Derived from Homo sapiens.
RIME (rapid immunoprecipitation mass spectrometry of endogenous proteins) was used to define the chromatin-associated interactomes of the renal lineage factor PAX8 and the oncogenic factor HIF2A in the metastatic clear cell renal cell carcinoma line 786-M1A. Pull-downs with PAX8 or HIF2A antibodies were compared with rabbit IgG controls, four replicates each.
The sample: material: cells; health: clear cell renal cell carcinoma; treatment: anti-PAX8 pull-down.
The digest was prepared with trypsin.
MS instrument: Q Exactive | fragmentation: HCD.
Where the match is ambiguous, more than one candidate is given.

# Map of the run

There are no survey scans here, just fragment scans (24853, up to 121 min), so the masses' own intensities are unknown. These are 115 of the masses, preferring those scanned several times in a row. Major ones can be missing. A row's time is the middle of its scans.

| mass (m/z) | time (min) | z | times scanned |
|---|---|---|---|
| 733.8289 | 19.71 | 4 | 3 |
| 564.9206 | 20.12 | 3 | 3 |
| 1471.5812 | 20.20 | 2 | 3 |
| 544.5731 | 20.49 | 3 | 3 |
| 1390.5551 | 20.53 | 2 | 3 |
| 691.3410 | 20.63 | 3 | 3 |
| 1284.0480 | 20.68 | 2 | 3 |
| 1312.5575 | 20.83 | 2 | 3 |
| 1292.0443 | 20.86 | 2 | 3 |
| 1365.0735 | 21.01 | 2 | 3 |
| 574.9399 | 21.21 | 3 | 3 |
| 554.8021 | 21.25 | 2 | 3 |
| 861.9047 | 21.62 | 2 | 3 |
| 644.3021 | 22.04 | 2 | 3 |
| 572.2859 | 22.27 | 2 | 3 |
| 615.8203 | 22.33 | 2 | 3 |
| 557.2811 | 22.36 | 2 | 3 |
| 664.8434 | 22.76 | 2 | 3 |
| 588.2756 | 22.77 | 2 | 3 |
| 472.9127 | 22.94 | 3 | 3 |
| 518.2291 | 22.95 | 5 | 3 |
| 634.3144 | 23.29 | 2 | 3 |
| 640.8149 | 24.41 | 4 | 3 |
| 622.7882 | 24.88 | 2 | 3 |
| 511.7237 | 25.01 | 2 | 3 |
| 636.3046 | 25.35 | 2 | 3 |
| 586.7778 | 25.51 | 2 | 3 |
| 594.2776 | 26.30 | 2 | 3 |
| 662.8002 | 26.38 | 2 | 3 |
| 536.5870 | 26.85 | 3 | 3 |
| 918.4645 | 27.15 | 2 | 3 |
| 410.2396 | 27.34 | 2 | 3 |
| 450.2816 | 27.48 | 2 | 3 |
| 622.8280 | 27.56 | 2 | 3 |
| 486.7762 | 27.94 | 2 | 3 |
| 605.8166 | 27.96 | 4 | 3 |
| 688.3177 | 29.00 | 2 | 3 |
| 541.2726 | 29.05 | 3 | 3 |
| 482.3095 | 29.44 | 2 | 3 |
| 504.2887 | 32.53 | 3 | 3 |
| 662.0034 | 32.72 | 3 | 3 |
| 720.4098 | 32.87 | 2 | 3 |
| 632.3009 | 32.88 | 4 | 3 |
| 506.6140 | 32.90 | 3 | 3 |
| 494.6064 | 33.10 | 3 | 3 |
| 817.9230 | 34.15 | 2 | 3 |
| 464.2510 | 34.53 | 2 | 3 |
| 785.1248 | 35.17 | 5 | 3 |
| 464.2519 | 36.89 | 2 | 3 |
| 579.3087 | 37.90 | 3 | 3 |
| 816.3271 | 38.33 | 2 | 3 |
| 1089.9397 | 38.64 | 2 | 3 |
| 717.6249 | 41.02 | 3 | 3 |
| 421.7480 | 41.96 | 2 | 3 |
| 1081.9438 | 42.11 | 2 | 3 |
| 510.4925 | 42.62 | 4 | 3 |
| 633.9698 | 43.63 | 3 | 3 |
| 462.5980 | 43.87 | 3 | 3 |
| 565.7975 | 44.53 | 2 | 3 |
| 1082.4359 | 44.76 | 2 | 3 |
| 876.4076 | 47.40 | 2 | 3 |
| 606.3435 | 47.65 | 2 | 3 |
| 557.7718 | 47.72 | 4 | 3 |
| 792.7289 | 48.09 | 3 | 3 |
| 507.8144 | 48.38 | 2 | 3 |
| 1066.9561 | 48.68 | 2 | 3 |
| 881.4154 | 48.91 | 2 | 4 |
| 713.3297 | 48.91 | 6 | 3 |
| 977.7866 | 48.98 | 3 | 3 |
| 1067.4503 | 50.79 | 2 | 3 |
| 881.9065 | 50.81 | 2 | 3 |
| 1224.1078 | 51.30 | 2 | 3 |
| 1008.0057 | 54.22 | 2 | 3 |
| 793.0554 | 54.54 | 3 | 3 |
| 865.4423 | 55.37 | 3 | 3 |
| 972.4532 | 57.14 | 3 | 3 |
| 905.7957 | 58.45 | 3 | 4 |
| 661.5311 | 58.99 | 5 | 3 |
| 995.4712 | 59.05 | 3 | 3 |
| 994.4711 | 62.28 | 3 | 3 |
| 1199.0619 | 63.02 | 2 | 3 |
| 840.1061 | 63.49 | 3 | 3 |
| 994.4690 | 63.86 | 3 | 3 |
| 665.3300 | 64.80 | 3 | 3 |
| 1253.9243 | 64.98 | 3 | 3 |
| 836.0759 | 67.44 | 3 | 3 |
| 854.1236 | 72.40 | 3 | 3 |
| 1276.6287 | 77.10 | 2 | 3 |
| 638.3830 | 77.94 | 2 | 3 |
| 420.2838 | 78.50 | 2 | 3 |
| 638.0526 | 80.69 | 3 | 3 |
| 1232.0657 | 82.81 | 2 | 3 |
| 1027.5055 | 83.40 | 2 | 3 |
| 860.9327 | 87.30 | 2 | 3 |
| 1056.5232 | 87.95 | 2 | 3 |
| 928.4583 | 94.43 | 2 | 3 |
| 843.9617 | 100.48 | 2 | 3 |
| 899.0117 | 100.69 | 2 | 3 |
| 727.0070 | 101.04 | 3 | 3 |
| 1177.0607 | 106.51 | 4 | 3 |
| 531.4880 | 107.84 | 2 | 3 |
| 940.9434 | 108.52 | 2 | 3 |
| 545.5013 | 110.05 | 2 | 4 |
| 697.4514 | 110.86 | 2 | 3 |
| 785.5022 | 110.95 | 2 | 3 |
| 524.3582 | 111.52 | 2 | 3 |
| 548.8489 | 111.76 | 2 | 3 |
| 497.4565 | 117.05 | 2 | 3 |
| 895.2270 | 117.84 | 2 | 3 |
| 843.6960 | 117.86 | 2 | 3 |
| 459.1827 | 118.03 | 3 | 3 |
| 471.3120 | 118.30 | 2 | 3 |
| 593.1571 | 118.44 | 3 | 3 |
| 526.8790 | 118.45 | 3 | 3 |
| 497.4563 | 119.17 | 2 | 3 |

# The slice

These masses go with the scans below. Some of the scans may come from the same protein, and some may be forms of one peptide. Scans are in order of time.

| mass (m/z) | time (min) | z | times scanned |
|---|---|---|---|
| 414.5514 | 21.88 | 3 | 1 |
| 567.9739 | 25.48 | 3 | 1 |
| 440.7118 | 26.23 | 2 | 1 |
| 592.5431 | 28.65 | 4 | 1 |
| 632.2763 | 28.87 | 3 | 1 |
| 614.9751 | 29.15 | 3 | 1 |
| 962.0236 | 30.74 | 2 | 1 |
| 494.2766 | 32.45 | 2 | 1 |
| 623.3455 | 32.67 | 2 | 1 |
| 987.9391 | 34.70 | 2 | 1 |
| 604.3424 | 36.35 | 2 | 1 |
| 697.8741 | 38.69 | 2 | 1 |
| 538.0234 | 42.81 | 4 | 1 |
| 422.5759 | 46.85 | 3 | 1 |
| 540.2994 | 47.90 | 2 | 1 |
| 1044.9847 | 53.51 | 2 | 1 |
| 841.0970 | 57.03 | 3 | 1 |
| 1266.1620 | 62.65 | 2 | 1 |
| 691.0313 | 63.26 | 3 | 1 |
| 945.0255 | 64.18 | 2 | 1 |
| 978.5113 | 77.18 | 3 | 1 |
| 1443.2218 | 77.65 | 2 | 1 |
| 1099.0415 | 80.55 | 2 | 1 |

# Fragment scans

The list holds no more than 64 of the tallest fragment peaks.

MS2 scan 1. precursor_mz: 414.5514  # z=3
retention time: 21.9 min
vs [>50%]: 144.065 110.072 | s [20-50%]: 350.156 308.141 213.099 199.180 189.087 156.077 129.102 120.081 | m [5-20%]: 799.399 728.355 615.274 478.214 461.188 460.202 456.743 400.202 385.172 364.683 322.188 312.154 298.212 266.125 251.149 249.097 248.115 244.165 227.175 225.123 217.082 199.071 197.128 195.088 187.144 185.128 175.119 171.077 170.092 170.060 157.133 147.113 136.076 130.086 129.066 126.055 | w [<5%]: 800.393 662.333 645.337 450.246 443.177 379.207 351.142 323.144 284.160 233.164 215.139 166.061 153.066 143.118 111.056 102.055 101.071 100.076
Peptide call: DTLLALHQHGH, very strong, 99%
Ions assigned: y_1 at 156.077; y_2 at 213.099; y_3 at 350.156; y_4 at 478.214; y_5 at 615.274; y_5++ at 308.141; y_6 at 728.355; y_6++ at 364.683; y_7 at 799.399; y_7++ at 400.202; y_8++ at 456.743; b_2 at 217.082; y_2-H2O at 195.088; y_4-H2O at 460.202; y_4-NH3 at 461.188; b_2-H2O at 199.071; b_3-H2O at 312.154; a_2 at 189.087; LA-CO internal at 157.133; LA internal at 185.128; TL-CO internal at 187.144; TL-H2O internal at 197.128; LL-CO internal at 199.180; TL internal at 215.139; LL internal at 227.175; LH internal at 251.149; HQ internal at 266.125; LLA internal at 298.212; ALH internal at 322.188; QHG internal at 323.144; LHQ internal at 379.207; ALHQ internal at 450.246; Q immonium at 101.071; H immonium at 110.072

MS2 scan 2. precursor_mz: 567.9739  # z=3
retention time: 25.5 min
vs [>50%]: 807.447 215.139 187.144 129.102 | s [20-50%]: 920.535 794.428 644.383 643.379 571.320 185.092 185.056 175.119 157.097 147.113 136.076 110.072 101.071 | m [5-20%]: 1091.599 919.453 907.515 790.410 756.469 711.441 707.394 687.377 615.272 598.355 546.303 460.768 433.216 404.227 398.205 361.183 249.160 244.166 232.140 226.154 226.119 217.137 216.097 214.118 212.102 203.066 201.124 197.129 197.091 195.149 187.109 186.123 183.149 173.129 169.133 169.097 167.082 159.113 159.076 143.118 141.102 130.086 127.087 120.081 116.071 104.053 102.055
Peptide call: VNPSVNPSISPAHGVAR, strong, 90%
Ions assigned: y_1 at 175.119; y_7 at 707.394; y_8 at 794.428; y_9 at 907.515; y_11 at 1091.599; y_11++ at 546.303; b_2 at 214.118; b_4 at 398.205; y_14-H2O++ at 687.377; b_2-NH3 at 197.091; a_2 at 186.123; H immonium at 110.072

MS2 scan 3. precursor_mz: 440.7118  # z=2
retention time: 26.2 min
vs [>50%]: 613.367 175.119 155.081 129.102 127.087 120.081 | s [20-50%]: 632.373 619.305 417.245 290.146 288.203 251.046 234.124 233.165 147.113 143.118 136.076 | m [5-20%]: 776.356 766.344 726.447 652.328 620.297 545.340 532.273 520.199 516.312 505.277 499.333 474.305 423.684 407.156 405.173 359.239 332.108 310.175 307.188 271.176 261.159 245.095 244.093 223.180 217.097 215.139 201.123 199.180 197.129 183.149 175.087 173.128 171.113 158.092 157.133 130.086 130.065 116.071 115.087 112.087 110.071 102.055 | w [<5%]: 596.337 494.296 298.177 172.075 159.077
Peptide call: NFSDEIR, very strong, 99%
Ions assigned: y_1 at 175.119; y_2 at 288.203; y_3 at 417.245; y_4 at 532.273; y_5 at 619.305; y_1-NH3 at 158.092; y_2-NH3 at 271.176; b_2-NH3 at 245.095; a_2 at 234.124; SDE internal at 332.108; E immonium at 102.055; R-NH3 immonium at 112.087; F immonium at 120.081

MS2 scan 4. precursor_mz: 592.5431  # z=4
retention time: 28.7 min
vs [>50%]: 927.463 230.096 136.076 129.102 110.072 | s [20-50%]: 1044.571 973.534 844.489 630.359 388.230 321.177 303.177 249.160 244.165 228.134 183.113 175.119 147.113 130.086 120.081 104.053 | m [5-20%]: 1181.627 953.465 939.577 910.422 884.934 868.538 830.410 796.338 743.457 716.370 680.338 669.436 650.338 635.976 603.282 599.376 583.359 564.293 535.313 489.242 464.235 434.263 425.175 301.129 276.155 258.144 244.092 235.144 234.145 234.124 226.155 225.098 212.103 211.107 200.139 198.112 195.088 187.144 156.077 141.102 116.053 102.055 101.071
Peptide call: LNFSHGTHEYHAETIK[Glutaryl]NVR, strong, 90%
Ions assigned: y_1 at 175.119; y_3 at 388.230; y_4 at 630.359; y_6 at 844.489; y_7 at 973.534; y_8 at 1044.571; y_9 at 1181.627; y_14++ at 884.934; y_15++ at 953.465; y_15+++ at 635.976; b_2 at 228.134; b_2-NH3 at 211.107; a_2 at 200.139; GTHE internal at 425.175; E immonium at 102.055; H immonium at 110.072; F immonium at 120.081; Y immonium at 136.076

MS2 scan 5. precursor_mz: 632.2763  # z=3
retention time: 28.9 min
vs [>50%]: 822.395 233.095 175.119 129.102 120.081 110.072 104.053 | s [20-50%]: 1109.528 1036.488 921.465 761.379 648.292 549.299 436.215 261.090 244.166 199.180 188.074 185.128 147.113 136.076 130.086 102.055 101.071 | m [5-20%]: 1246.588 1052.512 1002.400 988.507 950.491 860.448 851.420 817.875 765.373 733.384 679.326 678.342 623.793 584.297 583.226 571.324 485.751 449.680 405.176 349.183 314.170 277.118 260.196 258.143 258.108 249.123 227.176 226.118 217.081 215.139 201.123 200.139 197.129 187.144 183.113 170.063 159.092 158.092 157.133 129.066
Peptide call: MEMEQHGMVGSEISSSR, very strong, 99%
Ions assigned: y_1 at 175.119; y_3 at 349.183; y_4 at 436.215; y_5 at 549.299; y_6 at 678.342; y_7 at 765.373; y_8 at 822.395; y_9 at 921.465; y_10 at 1052.512; y_11 at 1109.528; y_12 at 1246.588; y_12++ at 623.793; b_2 at 261.090; y_1-NH3 at 158.092; a_2 at 233.095; Q immonium at 101.071; E immonium at 102.055; M immonium at 104.053; H immonium at 110.072

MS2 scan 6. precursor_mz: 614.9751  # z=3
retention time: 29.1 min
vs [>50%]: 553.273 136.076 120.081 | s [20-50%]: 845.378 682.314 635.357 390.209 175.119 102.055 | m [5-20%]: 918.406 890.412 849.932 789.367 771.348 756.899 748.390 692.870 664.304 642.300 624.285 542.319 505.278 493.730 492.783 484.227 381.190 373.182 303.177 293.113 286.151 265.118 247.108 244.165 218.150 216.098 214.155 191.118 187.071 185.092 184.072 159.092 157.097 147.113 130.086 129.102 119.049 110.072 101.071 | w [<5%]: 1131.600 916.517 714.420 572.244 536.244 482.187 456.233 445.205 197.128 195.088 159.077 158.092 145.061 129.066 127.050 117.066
Peptide call: GSGEQDWVNRPK[Glutaryl]TVR, strong, 85%
Ions assigned: y_1 at 175.119; y_5 at 714.420; y_7++ at 492.783; y_8++ at 542.319; y_9++ at 635.357; y_10++ at 692.870; y_11++ at 756.899; y_13++ at 849.932; b_2 at 145.061; y_1-NH3 at 158.092; y_11-NH3++ at 748.390; b_2-H2O at 127.050; b_3-H2O at 184.072; a_2 at 117.066; Q immonium at 101.071; E immonium at 102.055; W immonium at 159.092

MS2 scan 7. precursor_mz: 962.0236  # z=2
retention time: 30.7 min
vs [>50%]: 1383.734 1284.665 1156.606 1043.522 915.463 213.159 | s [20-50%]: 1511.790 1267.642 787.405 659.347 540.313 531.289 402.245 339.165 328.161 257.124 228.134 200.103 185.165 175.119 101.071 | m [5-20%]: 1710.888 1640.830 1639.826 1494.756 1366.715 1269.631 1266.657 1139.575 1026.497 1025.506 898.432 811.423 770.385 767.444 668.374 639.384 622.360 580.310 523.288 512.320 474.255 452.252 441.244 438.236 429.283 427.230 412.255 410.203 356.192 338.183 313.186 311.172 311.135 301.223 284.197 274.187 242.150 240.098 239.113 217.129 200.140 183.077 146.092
Peptide call: VIAQQVQLQQQQEQVR, very strong, 99%
Ions assigned: y_1 at 175.119; y_2 at 274.187; y_3 at 402.245; y_4 at 531.289; y_5 at 659.347; y_6 at 787.405; y_7 at 915.463; y_8 at 1043.522; y_9 at 1156.606; y_10 at 1284.665; y_11 at 1383.734; y_12 at 1511.790; y_14 at 1710.888; b_2 at 213.159; b_3 at 284.197; b_4 at 412.255; b_5 at 540.313; b_6 at 639.384; b_7 at 767.444; y_6-NH3 at 770.385; y_7-NH3 at 898.432; y_8-H2O at 1025.506; y_8-NH3 at 1026.497; y_9-NH3 at 1139.575; y_10-H2O at 1266.657; y_10-NH3 at 1267.642; y_11-NH3 at 1366.715; y_12-NH3 at 1494.756; y_13-H2O++ at 811.423; b_5-NH3 at 523.288; b_6-NH3 at 622.360; a_2 at 185.165; a_5 at 512.320; AQ internal at 200.103; QV-CO internal at 200.140; QV internal at 228.134; QL internal at 242.150; QQ internal at 257.124; IAQ internal at 313.186; AQQ internal at 328.161; QQV internal at 356.192; AQQV internal at 427.230; IAQQ internal at 441.244; Q immonium at 101.071

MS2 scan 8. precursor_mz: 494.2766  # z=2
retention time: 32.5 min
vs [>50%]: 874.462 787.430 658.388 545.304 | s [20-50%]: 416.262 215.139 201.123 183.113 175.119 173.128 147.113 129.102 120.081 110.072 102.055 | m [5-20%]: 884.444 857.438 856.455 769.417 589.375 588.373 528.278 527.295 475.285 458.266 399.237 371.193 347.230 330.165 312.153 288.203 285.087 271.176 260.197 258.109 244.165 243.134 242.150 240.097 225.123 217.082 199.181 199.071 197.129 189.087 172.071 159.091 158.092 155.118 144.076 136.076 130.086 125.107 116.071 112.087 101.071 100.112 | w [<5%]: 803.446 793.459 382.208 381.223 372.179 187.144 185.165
Peptide call: LSELEQLR, very strong, 99%
Ions assigned: y_1 at 175.119; y_2 at 288.203; y_3 at 416.262; y_4 at 545.304; y_5 at 658.388; y_6 at 787.430; y_7 at 874.462; b_2 at 201.123; b_3 at 330.165; y_1-NH3 at 158.092; y_2-NH3 at 271.176; y_3-NH3 at 399.237; y_4-H2O at 527.295; y_4-NH3 at 528.278; y_6-H2O at 769.417; y_7-H2O at 856.455; y_7-NH3 at 857.438; b_2-H2O at 183.113; b_3-H2O at 312.153; a_2 at 173.128; SE-CO internal at 189.087; SE-H2O internal at 199.071; EL-CO internal at 215.139; SE internal at 217.082; EL-H2O internal at 225.123; EQ-H2O internal at 240.097; QL internal at 242.150; EL internal at 243.134; EQ internal at 258.109; LEQ internal at 371.193; ELE internal at 372.179; Q immonium at 101.071; E immonium at 102.055; R-NH3 immonium at 112.087

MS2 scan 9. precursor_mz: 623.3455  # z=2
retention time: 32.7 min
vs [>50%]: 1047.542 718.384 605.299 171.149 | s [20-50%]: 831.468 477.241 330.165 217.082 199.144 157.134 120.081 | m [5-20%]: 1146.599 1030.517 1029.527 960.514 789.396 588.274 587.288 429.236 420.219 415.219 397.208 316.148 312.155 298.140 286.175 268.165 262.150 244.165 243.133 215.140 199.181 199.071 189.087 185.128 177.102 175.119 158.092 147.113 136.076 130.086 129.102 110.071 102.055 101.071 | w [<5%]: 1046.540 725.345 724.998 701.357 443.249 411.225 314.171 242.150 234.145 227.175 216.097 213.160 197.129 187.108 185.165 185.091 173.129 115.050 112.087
Peptide call: VVSELLQGGTSR, very strong, 99%
Ions assigned: y_1 at 175.119; y_2 at 262.150; y_4 at 420.219; y_5 at 477.241; y_6 at 605.299; y_7 at 718.384; y_8 at 831.468; y_9 at 960.514; y_10 at 1047.542; b_2 at 199.144; b_3 at 286.175; b_4 at 415.219; y_1-NH3 at 158.092; y_6-H2O at 587.288; y_6-NH3 at 588.274; y_7-NH3 at 701.357; y_10-H2O at 1029.527; y_10-NH3 at 1030.517; b_3-H2O at 268.165; b_4-H2O at 397.208; a_2 at 171.149; GG internal at 115.050; VS internal at 187.108; TS internal at 189.087; SE-H2O internal at 199.071; LL-CO internal at 199.181; EL-CO internal at 215.140; GGT internal at 216.097; SE internal at 217.082; LL internal at 227.175; LQ internal at 242.150; EL internal at 243.133; VSE-H2O internal at 298.140; SEL-H2O internal at 312.155; VSE internal at 316.148; SEL internal at 330.165; VSEL internal at 429.236; SELL internal at 443.249; Q immonium at 101.071; E immonium at 102.055; R-NH3 immonium at 112.087

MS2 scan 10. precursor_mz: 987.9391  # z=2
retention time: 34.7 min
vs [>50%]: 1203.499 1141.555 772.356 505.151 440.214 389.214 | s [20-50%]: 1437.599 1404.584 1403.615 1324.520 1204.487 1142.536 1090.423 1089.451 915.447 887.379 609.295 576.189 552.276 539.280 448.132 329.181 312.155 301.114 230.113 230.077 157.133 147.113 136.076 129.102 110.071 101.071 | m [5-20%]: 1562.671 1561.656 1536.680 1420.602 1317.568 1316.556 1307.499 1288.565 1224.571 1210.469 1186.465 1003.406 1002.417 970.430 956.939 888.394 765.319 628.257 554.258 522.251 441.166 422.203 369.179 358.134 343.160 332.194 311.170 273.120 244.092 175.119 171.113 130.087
Peptide call: IGGDAGTSLNSN[Deamidated]DYGYGGQK, very strong, 98%
Ions assigned: y_1 at 147.113; y_3 at 332.194; y_4 at 389.214; y_5 at 552.276; y_6 at 609.295; y_7 at 772.356; y_8 at 887.379; y_9 at 1002.417; y_10 at 1089.451; y_12 at 1316.556; y_13 at 1403.615; y_15 at 1561.656; b_2 at 171.113; b_4 at 343.160; b_13 at 1203.499; y_1-H2O at 129.102; y_1-NH3 at 130.087; b_7-H2O at 554.258; b_13-NH3 at 1186.465; GGD internal at 230.077; AGT internal at 230.113; GDA internal at 244.092; GGDA internal at 301.114; Q immonium at 101.071; Y immonium at 136.076; y_12 isotope at 1317.568; y_15 isotope at 1562.671

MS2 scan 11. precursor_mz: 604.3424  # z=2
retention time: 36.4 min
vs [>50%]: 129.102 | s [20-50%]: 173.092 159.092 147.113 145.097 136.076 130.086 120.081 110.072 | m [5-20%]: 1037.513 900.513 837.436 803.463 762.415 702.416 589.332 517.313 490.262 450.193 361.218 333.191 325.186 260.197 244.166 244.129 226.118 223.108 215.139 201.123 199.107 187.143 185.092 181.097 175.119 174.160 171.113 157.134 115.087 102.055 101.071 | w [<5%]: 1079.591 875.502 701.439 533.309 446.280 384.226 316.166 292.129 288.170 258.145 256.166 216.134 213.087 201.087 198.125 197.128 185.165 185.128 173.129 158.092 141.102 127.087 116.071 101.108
Peptide call: KSYQALALWK, very strong, 99%
Ions assigned: y_1 at 147.113; y_2 at 333.191; y_3 at 446.280; y_4 at 517.313; y_6 at 701.439; y_9 at 1079.591; b_2 at 216.134; b_7 at 762.415; b_8 at 875.502; y_1-H2O at 129.102; y_1-NH3 at 130.086; y_2-NH3 at 316.166; b_2-H2O at 198.125; b_2-NH3 at 199.107; a_1 at 101.108; ALA internal at 256.166; QALA internal at 384.226; Q immonium at 101.071; Y immonium at 136.076; W immonium at 159.092

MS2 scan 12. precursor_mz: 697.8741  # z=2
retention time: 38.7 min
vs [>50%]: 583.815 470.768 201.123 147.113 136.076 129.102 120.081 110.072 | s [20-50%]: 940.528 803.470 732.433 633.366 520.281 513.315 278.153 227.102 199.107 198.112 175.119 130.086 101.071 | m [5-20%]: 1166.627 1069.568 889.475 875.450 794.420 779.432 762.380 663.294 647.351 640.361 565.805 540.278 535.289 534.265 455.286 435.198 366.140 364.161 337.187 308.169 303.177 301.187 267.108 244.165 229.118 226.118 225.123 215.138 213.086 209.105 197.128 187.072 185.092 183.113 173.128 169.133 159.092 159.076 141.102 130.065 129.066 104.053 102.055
Peptide call: DLPEHAVLK[Glutaryl]MK, strong, 90%
Ions assigned: y_1 at 147.113; y_2 at 278.153; y_3 at 520.281; y_4 at 633.366; y_5 at 732.433; y_6 at 803.470; y_7 at 940.528; y_7++ at 470.768; y_8 at 1069.568; y_8++ at 535.289; y_9 at 1166.627; y_9++ at 583.815; y_10++ at 640.361; b_2 at 229.118; b_7 at 762.380; y_1-H2O at 129.102; y_1-NH3 at 130.086; a_2 at 201.123; PE-CO internal at 199.107; HA internal at 209.105; PE internal at 227.102; EH internal at 267.108; HAV internal at 308.169; PEH internal at 364.161; PEHA internal at 435.198; VLK[Glutaryl] internal at 455.286; PEHAV internal at 534.265; PEHAVL internal at 647.351; E immonium at 102.055; M immonium at 104.053; H immonium at 110.072

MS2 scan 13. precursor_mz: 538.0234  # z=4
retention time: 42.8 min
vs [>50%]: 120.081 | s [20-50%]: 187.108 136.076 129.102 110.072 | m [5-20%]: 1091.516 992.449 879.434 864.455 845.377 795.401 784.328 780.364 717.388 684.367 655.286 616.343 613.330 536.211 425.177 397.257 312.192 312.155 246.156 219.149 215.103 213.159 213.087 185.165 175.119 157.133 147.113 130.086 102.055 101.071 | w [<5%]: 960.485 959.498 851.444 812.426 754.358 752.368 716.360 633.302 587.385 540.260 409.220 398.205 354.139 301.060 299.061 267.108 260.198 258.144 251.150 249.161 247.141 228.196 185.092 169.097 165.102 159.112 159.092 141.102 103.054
Peptide call: VFERPSYPDVFQASEHIK, very strong, 99%
Ions assigned: y_1 at 147.113; y_2 at 260.198; y_3 at 397.257; y_5 at 613.330; y_6 at 684.367; y_7 at 812.426; y_8 at 959.498; b_2 at 247.141; b_7 at 879.434; b_9 at 1091.516; y_1-H2O at 129.102; y_1-NH3 at 130.086; y_7-NH3 at 795.401; y_7-NH3++ at 398.205; y_13-NH3++ at 752.368; a_2 at 219.149; a_7 at 851.444; PS internal at 185.092; DV-CO internal at 187.108; PD internal at 213.087; DV internal at 215.103; HI internal at 251.150; EH internal at 267.108; PDV internal at 312.155; SEH internal at 354.139; ASEH internal at 425.177; Q immonium at 101.071; E immonium at 102.055; H immonium at 110.072; F immonium at 120.081; Y immonium at 136.076

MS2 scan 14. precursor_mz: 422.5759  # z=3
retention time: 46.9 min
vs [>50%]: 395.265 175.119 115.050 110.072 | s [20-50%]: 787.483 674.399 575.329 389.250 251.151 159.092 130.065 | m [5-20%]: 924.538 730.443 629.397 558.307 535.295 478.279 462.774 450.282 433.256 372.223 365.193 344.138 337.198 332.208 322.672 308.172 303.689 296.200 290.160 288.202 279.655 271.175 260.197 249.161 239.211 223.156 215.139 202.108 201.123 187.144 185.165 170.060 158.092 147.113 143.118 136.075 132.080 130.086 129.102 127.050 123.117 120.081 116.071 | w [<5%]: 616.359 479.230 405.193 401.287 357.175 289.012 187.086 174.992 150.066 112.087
Peptide call: GGGGLHLVWTLR, very strong, 99%
Ions assigned: y_1 at 175.119; y_2 at 288.202; y_3 at 389.250; y_4 at 575.329; y_5 at 674.399; y_6 at 787.483; y_7 at 924.538; y_7++ at 462.774; b_2 at 115.050; b_6 at 479.230; y_1-NH3 at 158.092; y_2-NH3 at 271.175; y_3-NH3 at 372.223; y_4-NH3 at 558.307; y_4-NH3++ at 279.655; TL-CO internal at 187.144; TL internal at 215.139; LH-CO internal at 223.156; LH internal at 251.151; GLH internal at 308.172; GGLH internal at 365.193; H immonium at 110.072; R-NH3 immonium at 112.087; W immonium at 159.092

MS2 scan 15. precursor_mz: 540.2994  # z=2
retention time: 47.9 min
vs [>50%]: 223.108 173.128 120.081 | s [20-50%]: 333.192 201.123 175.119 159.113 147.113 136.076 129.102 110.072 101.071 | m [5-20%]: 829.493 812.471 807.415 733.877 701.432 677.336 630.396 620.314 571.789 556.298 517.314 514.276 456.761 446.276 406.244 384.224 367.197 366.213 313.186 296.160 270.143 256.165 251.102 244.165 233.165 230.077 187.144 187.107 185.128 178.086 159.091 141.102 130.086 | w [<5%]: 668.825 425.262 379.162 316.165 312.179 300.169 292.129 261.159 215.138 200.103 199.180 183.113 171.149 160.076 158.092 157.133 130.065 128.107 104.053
Against scan 11, the neutral mass is about 128.09 Da lighter. Recurring here: scan 11's y_1, y_2, y_3, y_4 and y_6.
Peptide call: SYQALALWK, very strong, 99%
Ions assigned: y_1 at 147.113; y_2 at 333.192; y_3 at 446.276; y_4 at 517.314; y_5 at 630.396; y_6 at 701.432; y_7 at 829.493; b_2 at 251.102; b_3 at 379.162; y_1-H2O at 129.102; y_1-NH3 at 130.086; y_2-NH3 at 316.165; y_7-NH3 at 812.471; a_2 at 223.108; ALA internal at 256.165; QAL internal at 313.186; QALA internal at 384.224; Q immonium at 101.071; Y immonium at 136.076; W immonium at 159.091

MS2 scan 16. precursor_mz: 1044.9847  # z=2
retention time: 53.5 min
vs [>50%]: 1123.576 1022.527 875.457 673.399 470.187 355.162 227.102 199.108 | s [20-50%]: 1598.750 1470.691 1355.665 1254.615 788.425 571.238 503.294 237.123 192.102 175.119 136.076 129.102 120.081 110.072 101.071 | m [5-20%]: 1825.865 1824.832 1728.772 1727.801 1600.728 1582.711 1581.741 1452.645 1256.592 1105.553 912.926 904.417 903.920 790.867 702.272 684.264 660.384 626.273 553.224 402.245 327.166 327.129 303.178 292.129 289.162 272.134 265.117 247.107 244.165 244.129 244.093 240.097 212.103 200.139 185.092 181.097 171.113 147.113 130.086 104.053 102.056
Peptide call: YTPEQDTMTFSDGLTLNR, very strong, 99%
Ions assigned: y_1 at 175.119; y_2 at 289.162; y_3 at 402.245; y_4 at 503.294; y_6 at 673.399; y_7 at 788.425; y_8 at 875.457; y_9 at 1022.527; y_10 at 1123.576; y_11 at 1254.615; y_12 at 1355.665; y_13 at 1470.691; y_14 at 1598.750; y_15 at 1727.801; y_16 at 1824.832; y_16++ at 912.926; b_2 at 265.117; y_2-NH3 at 272.134; y_14-H2O++ at 790.867; y_16-H2O++ at 903.920; y_16-NH3++ at 904.417; b_2-H2O at 247.107; a_2 at 237.123; GL internal at 171.113; TP-H2O internal at 181.097; TP internal at 199.108; PE internal at 227.102; QD internal at 244.093; PEQ internal at 355.162; PEQD internal at 470.187; PEQDT internal at 571.238; PEQDTM internal at 702.272; Q immonium at 101.071; E immonium at 102.056; M immonium at 104.053; F immonium at 120.081; Y immonium at 136.076

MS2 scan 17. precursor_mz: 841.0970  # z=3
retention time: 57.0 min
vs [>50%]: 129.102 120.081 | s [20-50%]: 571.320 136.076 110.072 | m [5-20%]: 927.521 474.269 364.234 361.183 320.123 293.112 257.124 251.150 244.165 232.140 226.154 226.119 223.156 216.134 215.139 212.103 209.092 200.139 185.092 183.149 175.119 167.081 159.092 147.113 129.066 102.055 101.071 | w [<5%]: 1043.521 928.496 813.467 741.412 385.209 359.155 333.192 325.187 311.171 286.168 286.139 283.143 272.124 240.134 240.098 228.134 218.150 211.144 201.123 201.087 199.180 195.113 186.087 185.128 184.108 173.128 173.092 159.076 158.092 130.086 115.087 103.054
Peptide call: unidentified

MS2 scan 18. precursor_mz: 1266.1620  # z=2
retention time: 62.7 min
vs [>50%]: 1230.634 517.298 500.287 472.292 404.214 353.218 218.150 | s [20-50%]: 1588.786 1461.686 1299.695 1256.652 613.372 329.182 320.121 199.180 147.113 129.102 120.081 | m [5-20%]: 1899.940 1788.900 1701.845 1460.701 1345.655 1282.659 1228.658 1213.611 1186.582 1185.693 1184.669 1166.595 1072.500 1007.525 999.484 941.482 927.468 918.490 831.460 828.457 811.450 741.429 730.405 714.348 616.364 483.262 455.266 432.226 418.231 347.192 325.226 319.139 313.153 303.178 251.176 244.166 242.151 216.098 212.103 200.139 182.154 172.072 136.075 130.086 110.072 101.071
Peptide call: not identified

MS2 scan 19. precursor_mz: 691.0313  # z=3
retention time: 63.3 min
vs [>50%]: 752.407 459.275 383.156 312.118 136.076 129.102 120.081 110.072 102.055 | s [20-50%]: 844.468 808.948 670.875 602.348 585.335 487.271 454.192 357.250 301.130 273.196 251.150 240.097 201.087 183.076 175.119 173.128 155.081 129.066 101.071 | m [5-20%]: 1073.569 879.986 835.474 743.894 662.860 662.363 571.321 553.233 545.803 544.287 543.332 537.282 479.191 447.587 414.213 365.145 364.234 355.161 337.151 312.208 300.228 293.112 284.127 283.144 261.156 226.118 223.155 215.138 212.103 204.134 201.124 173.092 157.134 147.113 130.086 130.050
Peptide call: no reliable match

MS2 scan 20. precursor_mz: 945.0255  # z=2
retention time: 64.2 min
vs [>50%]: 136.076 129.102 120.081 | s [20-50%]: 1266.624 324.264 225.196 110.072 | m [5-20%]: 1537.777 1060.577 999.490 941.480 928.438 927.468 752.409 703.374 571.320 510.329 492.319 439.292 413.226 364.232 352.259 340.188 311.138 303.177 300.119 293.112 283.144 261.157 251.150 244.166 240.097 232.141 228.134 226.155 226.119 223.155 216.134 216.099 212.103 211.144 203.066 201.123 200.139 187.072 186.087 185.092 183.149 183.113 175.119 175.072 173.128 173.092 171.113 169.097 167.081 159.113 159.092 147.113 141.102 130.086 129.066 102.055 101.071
Peptide call: none found

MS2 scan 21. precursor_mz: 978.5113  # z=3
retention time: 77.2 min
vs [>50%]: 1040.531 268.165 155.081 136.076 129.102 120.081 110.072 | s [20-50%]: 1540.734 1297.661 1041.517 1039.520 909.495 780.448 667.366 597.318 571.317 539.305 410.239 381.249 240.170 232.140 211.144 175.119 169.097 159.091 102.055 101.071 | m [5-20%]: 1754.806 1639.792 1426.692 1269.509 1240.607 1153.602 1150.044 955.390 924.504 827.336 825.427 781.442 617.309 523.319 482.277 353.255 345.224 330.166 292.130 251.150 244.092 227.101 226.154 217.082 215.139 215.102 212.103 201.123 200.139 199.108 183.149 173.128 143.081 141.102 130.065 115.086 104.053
Peptide call: AALPGILSELDVDVNEGSLMELQGHIGR, very strong, 99%
Ions assigned: y_1 at 175.119; y_2 at 232.140; y_3 at 345.224; y_4 at 482.277; y_5 at 539.305; y_6 at 667.366; y_7 at 780.448; y_8 at 909.495; y_9 at 1040.531; y_10 at 1153.602; y_12 at 1297.661; y_13 at 1426.692; y_14 at 1540.734; y_15 at 1639.792; y_19++ at 1041.517; b_2 at 143.081; b_5 at 410.239; b_6 at 523.319; a_2 at 115.086; LPG internal at 268.165; LSE internal at 330.166; LPGI internal at 381.249; Q immonium at 101.071; E immonium at 102.055; M immonium at 104.053; H immonium at 110.072

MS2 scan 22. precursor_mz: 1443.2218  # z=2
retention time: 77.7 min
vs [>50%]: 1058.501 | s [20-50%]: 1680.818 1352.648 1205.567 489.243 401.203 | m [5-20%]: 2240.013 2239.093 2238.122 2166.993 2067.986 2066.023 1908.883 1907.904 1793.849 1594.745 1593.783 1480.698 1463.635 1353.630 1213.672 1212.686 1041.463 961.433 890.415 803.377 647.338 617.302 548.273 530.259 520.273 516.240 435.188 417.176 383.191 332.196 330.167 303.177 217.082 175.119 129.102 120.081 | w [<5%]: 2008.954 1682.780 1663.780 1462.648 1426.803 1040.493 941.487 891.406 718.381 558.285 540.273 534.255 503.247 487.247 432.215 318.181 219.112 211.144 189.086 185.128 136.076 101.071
Peptide call: SEIAFVATGTNLSLQFFPASWQGEQR via the M+1 peak, very strong, 99%
Ions assigned: y_1 at 175.119; y_2 at 303.177; y_3 at 432.215; y_4 at 489.243; y_5 at 617.302; y_6 at 803.377; y_7 at 890.415; y_8 at 961.433; y_9 at 1058.501; y_10 at 1205.567; y_11 at 1352.648; y_12 at 1480.698; y_13 at 1593.783; y_14 at 1680.818; y_17 at 2008.954; y_18 at 2066.023; y_20 at 2238.122; b_2 at 217.082; b_3 at 330.167; b_4 at 401.203; b_5 at 548.273; b_6 at 647.338; b_7 at 718.381; y_9-H2O at 1040.493; y_9-NH3 at 1041.463; y_14-NH3 at 1663.780; b_4-H2O at 383.191; b_5-H2O at 530.259; a_2 at 189.086; a_5 at 520.273; IA internal at 185.128; AF internal at 219.112; AFV internal at 318.181; IAF internal at 332.196; Q immonium at 101.071; F immonium at 120.081

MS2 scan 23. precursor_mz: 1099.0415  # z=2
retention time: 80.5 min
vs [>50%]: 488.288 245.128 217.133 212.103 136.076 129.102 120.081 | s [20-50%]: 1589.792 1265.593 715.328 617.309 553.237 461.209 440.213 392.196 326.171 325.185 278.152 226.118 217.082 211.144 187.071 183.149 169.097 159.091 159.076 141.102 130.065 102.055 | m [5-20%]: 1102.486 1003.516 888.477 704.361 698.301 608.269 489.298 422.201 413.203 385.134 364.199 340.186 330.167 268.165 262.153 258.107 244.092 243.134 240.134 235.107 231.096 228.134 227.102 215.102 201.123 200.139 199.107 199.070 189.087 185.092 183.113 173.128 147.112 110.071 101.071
Peptide call: SEPFFPNIDFDAITDPIMK, strong, 90%
Ions assigned: y_1 at 147.112; y_2 at 278.152; y_4 at 488.288; y_6 at 704.361; y_8 at 888.477; y_9 at 1003.516; y_11 at 1265.593; y_14 at 1589.792; b_2 at 217.082; b_4 at 461.209; b_5 at 608.269; y_1-H2O at 129.102; b_2-H2O at 199.070; a_2 at 189.087; PNI internal at 325.185; DPI internal at 326.171; ITD internal at 330.167; PFF internal at 392.196; PNID internal at 440.213; E immonium at 102.055; F immonium at 120.081

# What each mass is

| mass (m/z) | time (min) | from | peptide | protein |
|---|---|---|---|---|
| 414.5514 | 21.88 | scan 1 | DTLLALHQHGH | IRF2BP2 |
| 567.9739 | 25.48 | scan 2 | VNPSVNPSISPAHGVAR | NCOA1 |
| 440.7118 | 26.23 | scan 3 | NFSDEIR | NUP93 |
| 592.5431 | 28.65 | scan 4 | LNFSHGTHEYHAETIK[Glutaryl]NVR | PKM |
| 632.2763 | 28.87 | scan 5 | MEMEQHGMVGSEISSSR | KMT2C |
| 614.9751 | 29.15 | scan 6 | GSGEQDWVNRPK[Glutaryl]TVR | IRF2BP2 |
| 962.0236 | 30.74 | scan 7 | VIAQQVQLQQQQEQVR | TFAP4 |
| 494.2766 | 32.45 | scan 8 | LSELEQLR | RUNX1 |
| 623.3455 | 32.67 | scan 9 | VVSELLQGGTSR | BHLHE40 |
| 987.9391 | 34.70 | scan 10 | IGGDAGTSLNSN[Deamidated]DYGYGGQK | FUBP1 |
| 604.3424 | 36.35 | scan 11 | KSYQALALWK | NUP155 |
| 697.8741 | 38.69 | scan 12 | DLPEHAVLK[Glutaryl]MK | HNRNPU |
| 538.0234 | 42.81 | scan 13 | VFERPSYPDVFQASEHIK | PAX2 |
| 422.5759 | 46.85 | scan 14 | GGGGLHLVWTLR | PAX2 |
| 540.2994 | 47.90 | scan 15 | SYQALALWK | NUP155 |
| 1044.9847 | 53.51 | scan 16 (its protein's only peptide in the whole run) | YTPEQDTMTFSDGLTLNR | RARB (or a close relative) (rests on one peptide) |
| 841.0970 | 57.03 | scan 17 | unlabelled | - |
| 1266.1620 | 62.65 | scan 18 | unlabelled | - |
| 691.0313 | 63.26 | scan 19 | unlabelled | - |
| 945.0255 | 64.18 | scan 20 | unlabelled | - |
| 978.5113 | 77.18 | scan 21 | AALPGILSELDVDVNEGSLMELQGHIGR | NUP205 |
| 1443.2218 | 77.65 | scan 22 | SEIAFVATGTNLSLQFFPASWQGEQR via the M+1 peak | CBFB |
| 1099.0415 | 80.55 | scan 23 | SEPFFPNIDFDAITDPIMK | KMT2C |

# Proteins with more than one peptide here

- Scans 1 and 6: 2 peptides of Interferon regulatory factor 2-binding protein 2 (IRF2BP2, Q7Z5L9). These scans cover residues 292-317 of its 587 residues.
- Scans 5 and 23: 2 peptides of Histone-lysine N-methyltransferase 2C (KMT2C, Q8NEZ4). These scans cover residues 3080-3098 and 3429-3445 of its 4911 residues.
- Scans 11 and 15: 2 peptides of Nuclear pore complex protein Nup155 (NUP155, O75694). These scans cover residues 787-796 of its 1391 residues.
- Scans 13 and 14: 2 peptides of Paired box protein Pax-2 (PAX2, Q02962). These scans cover residues 217-228 and 267-284 of its 417 residues.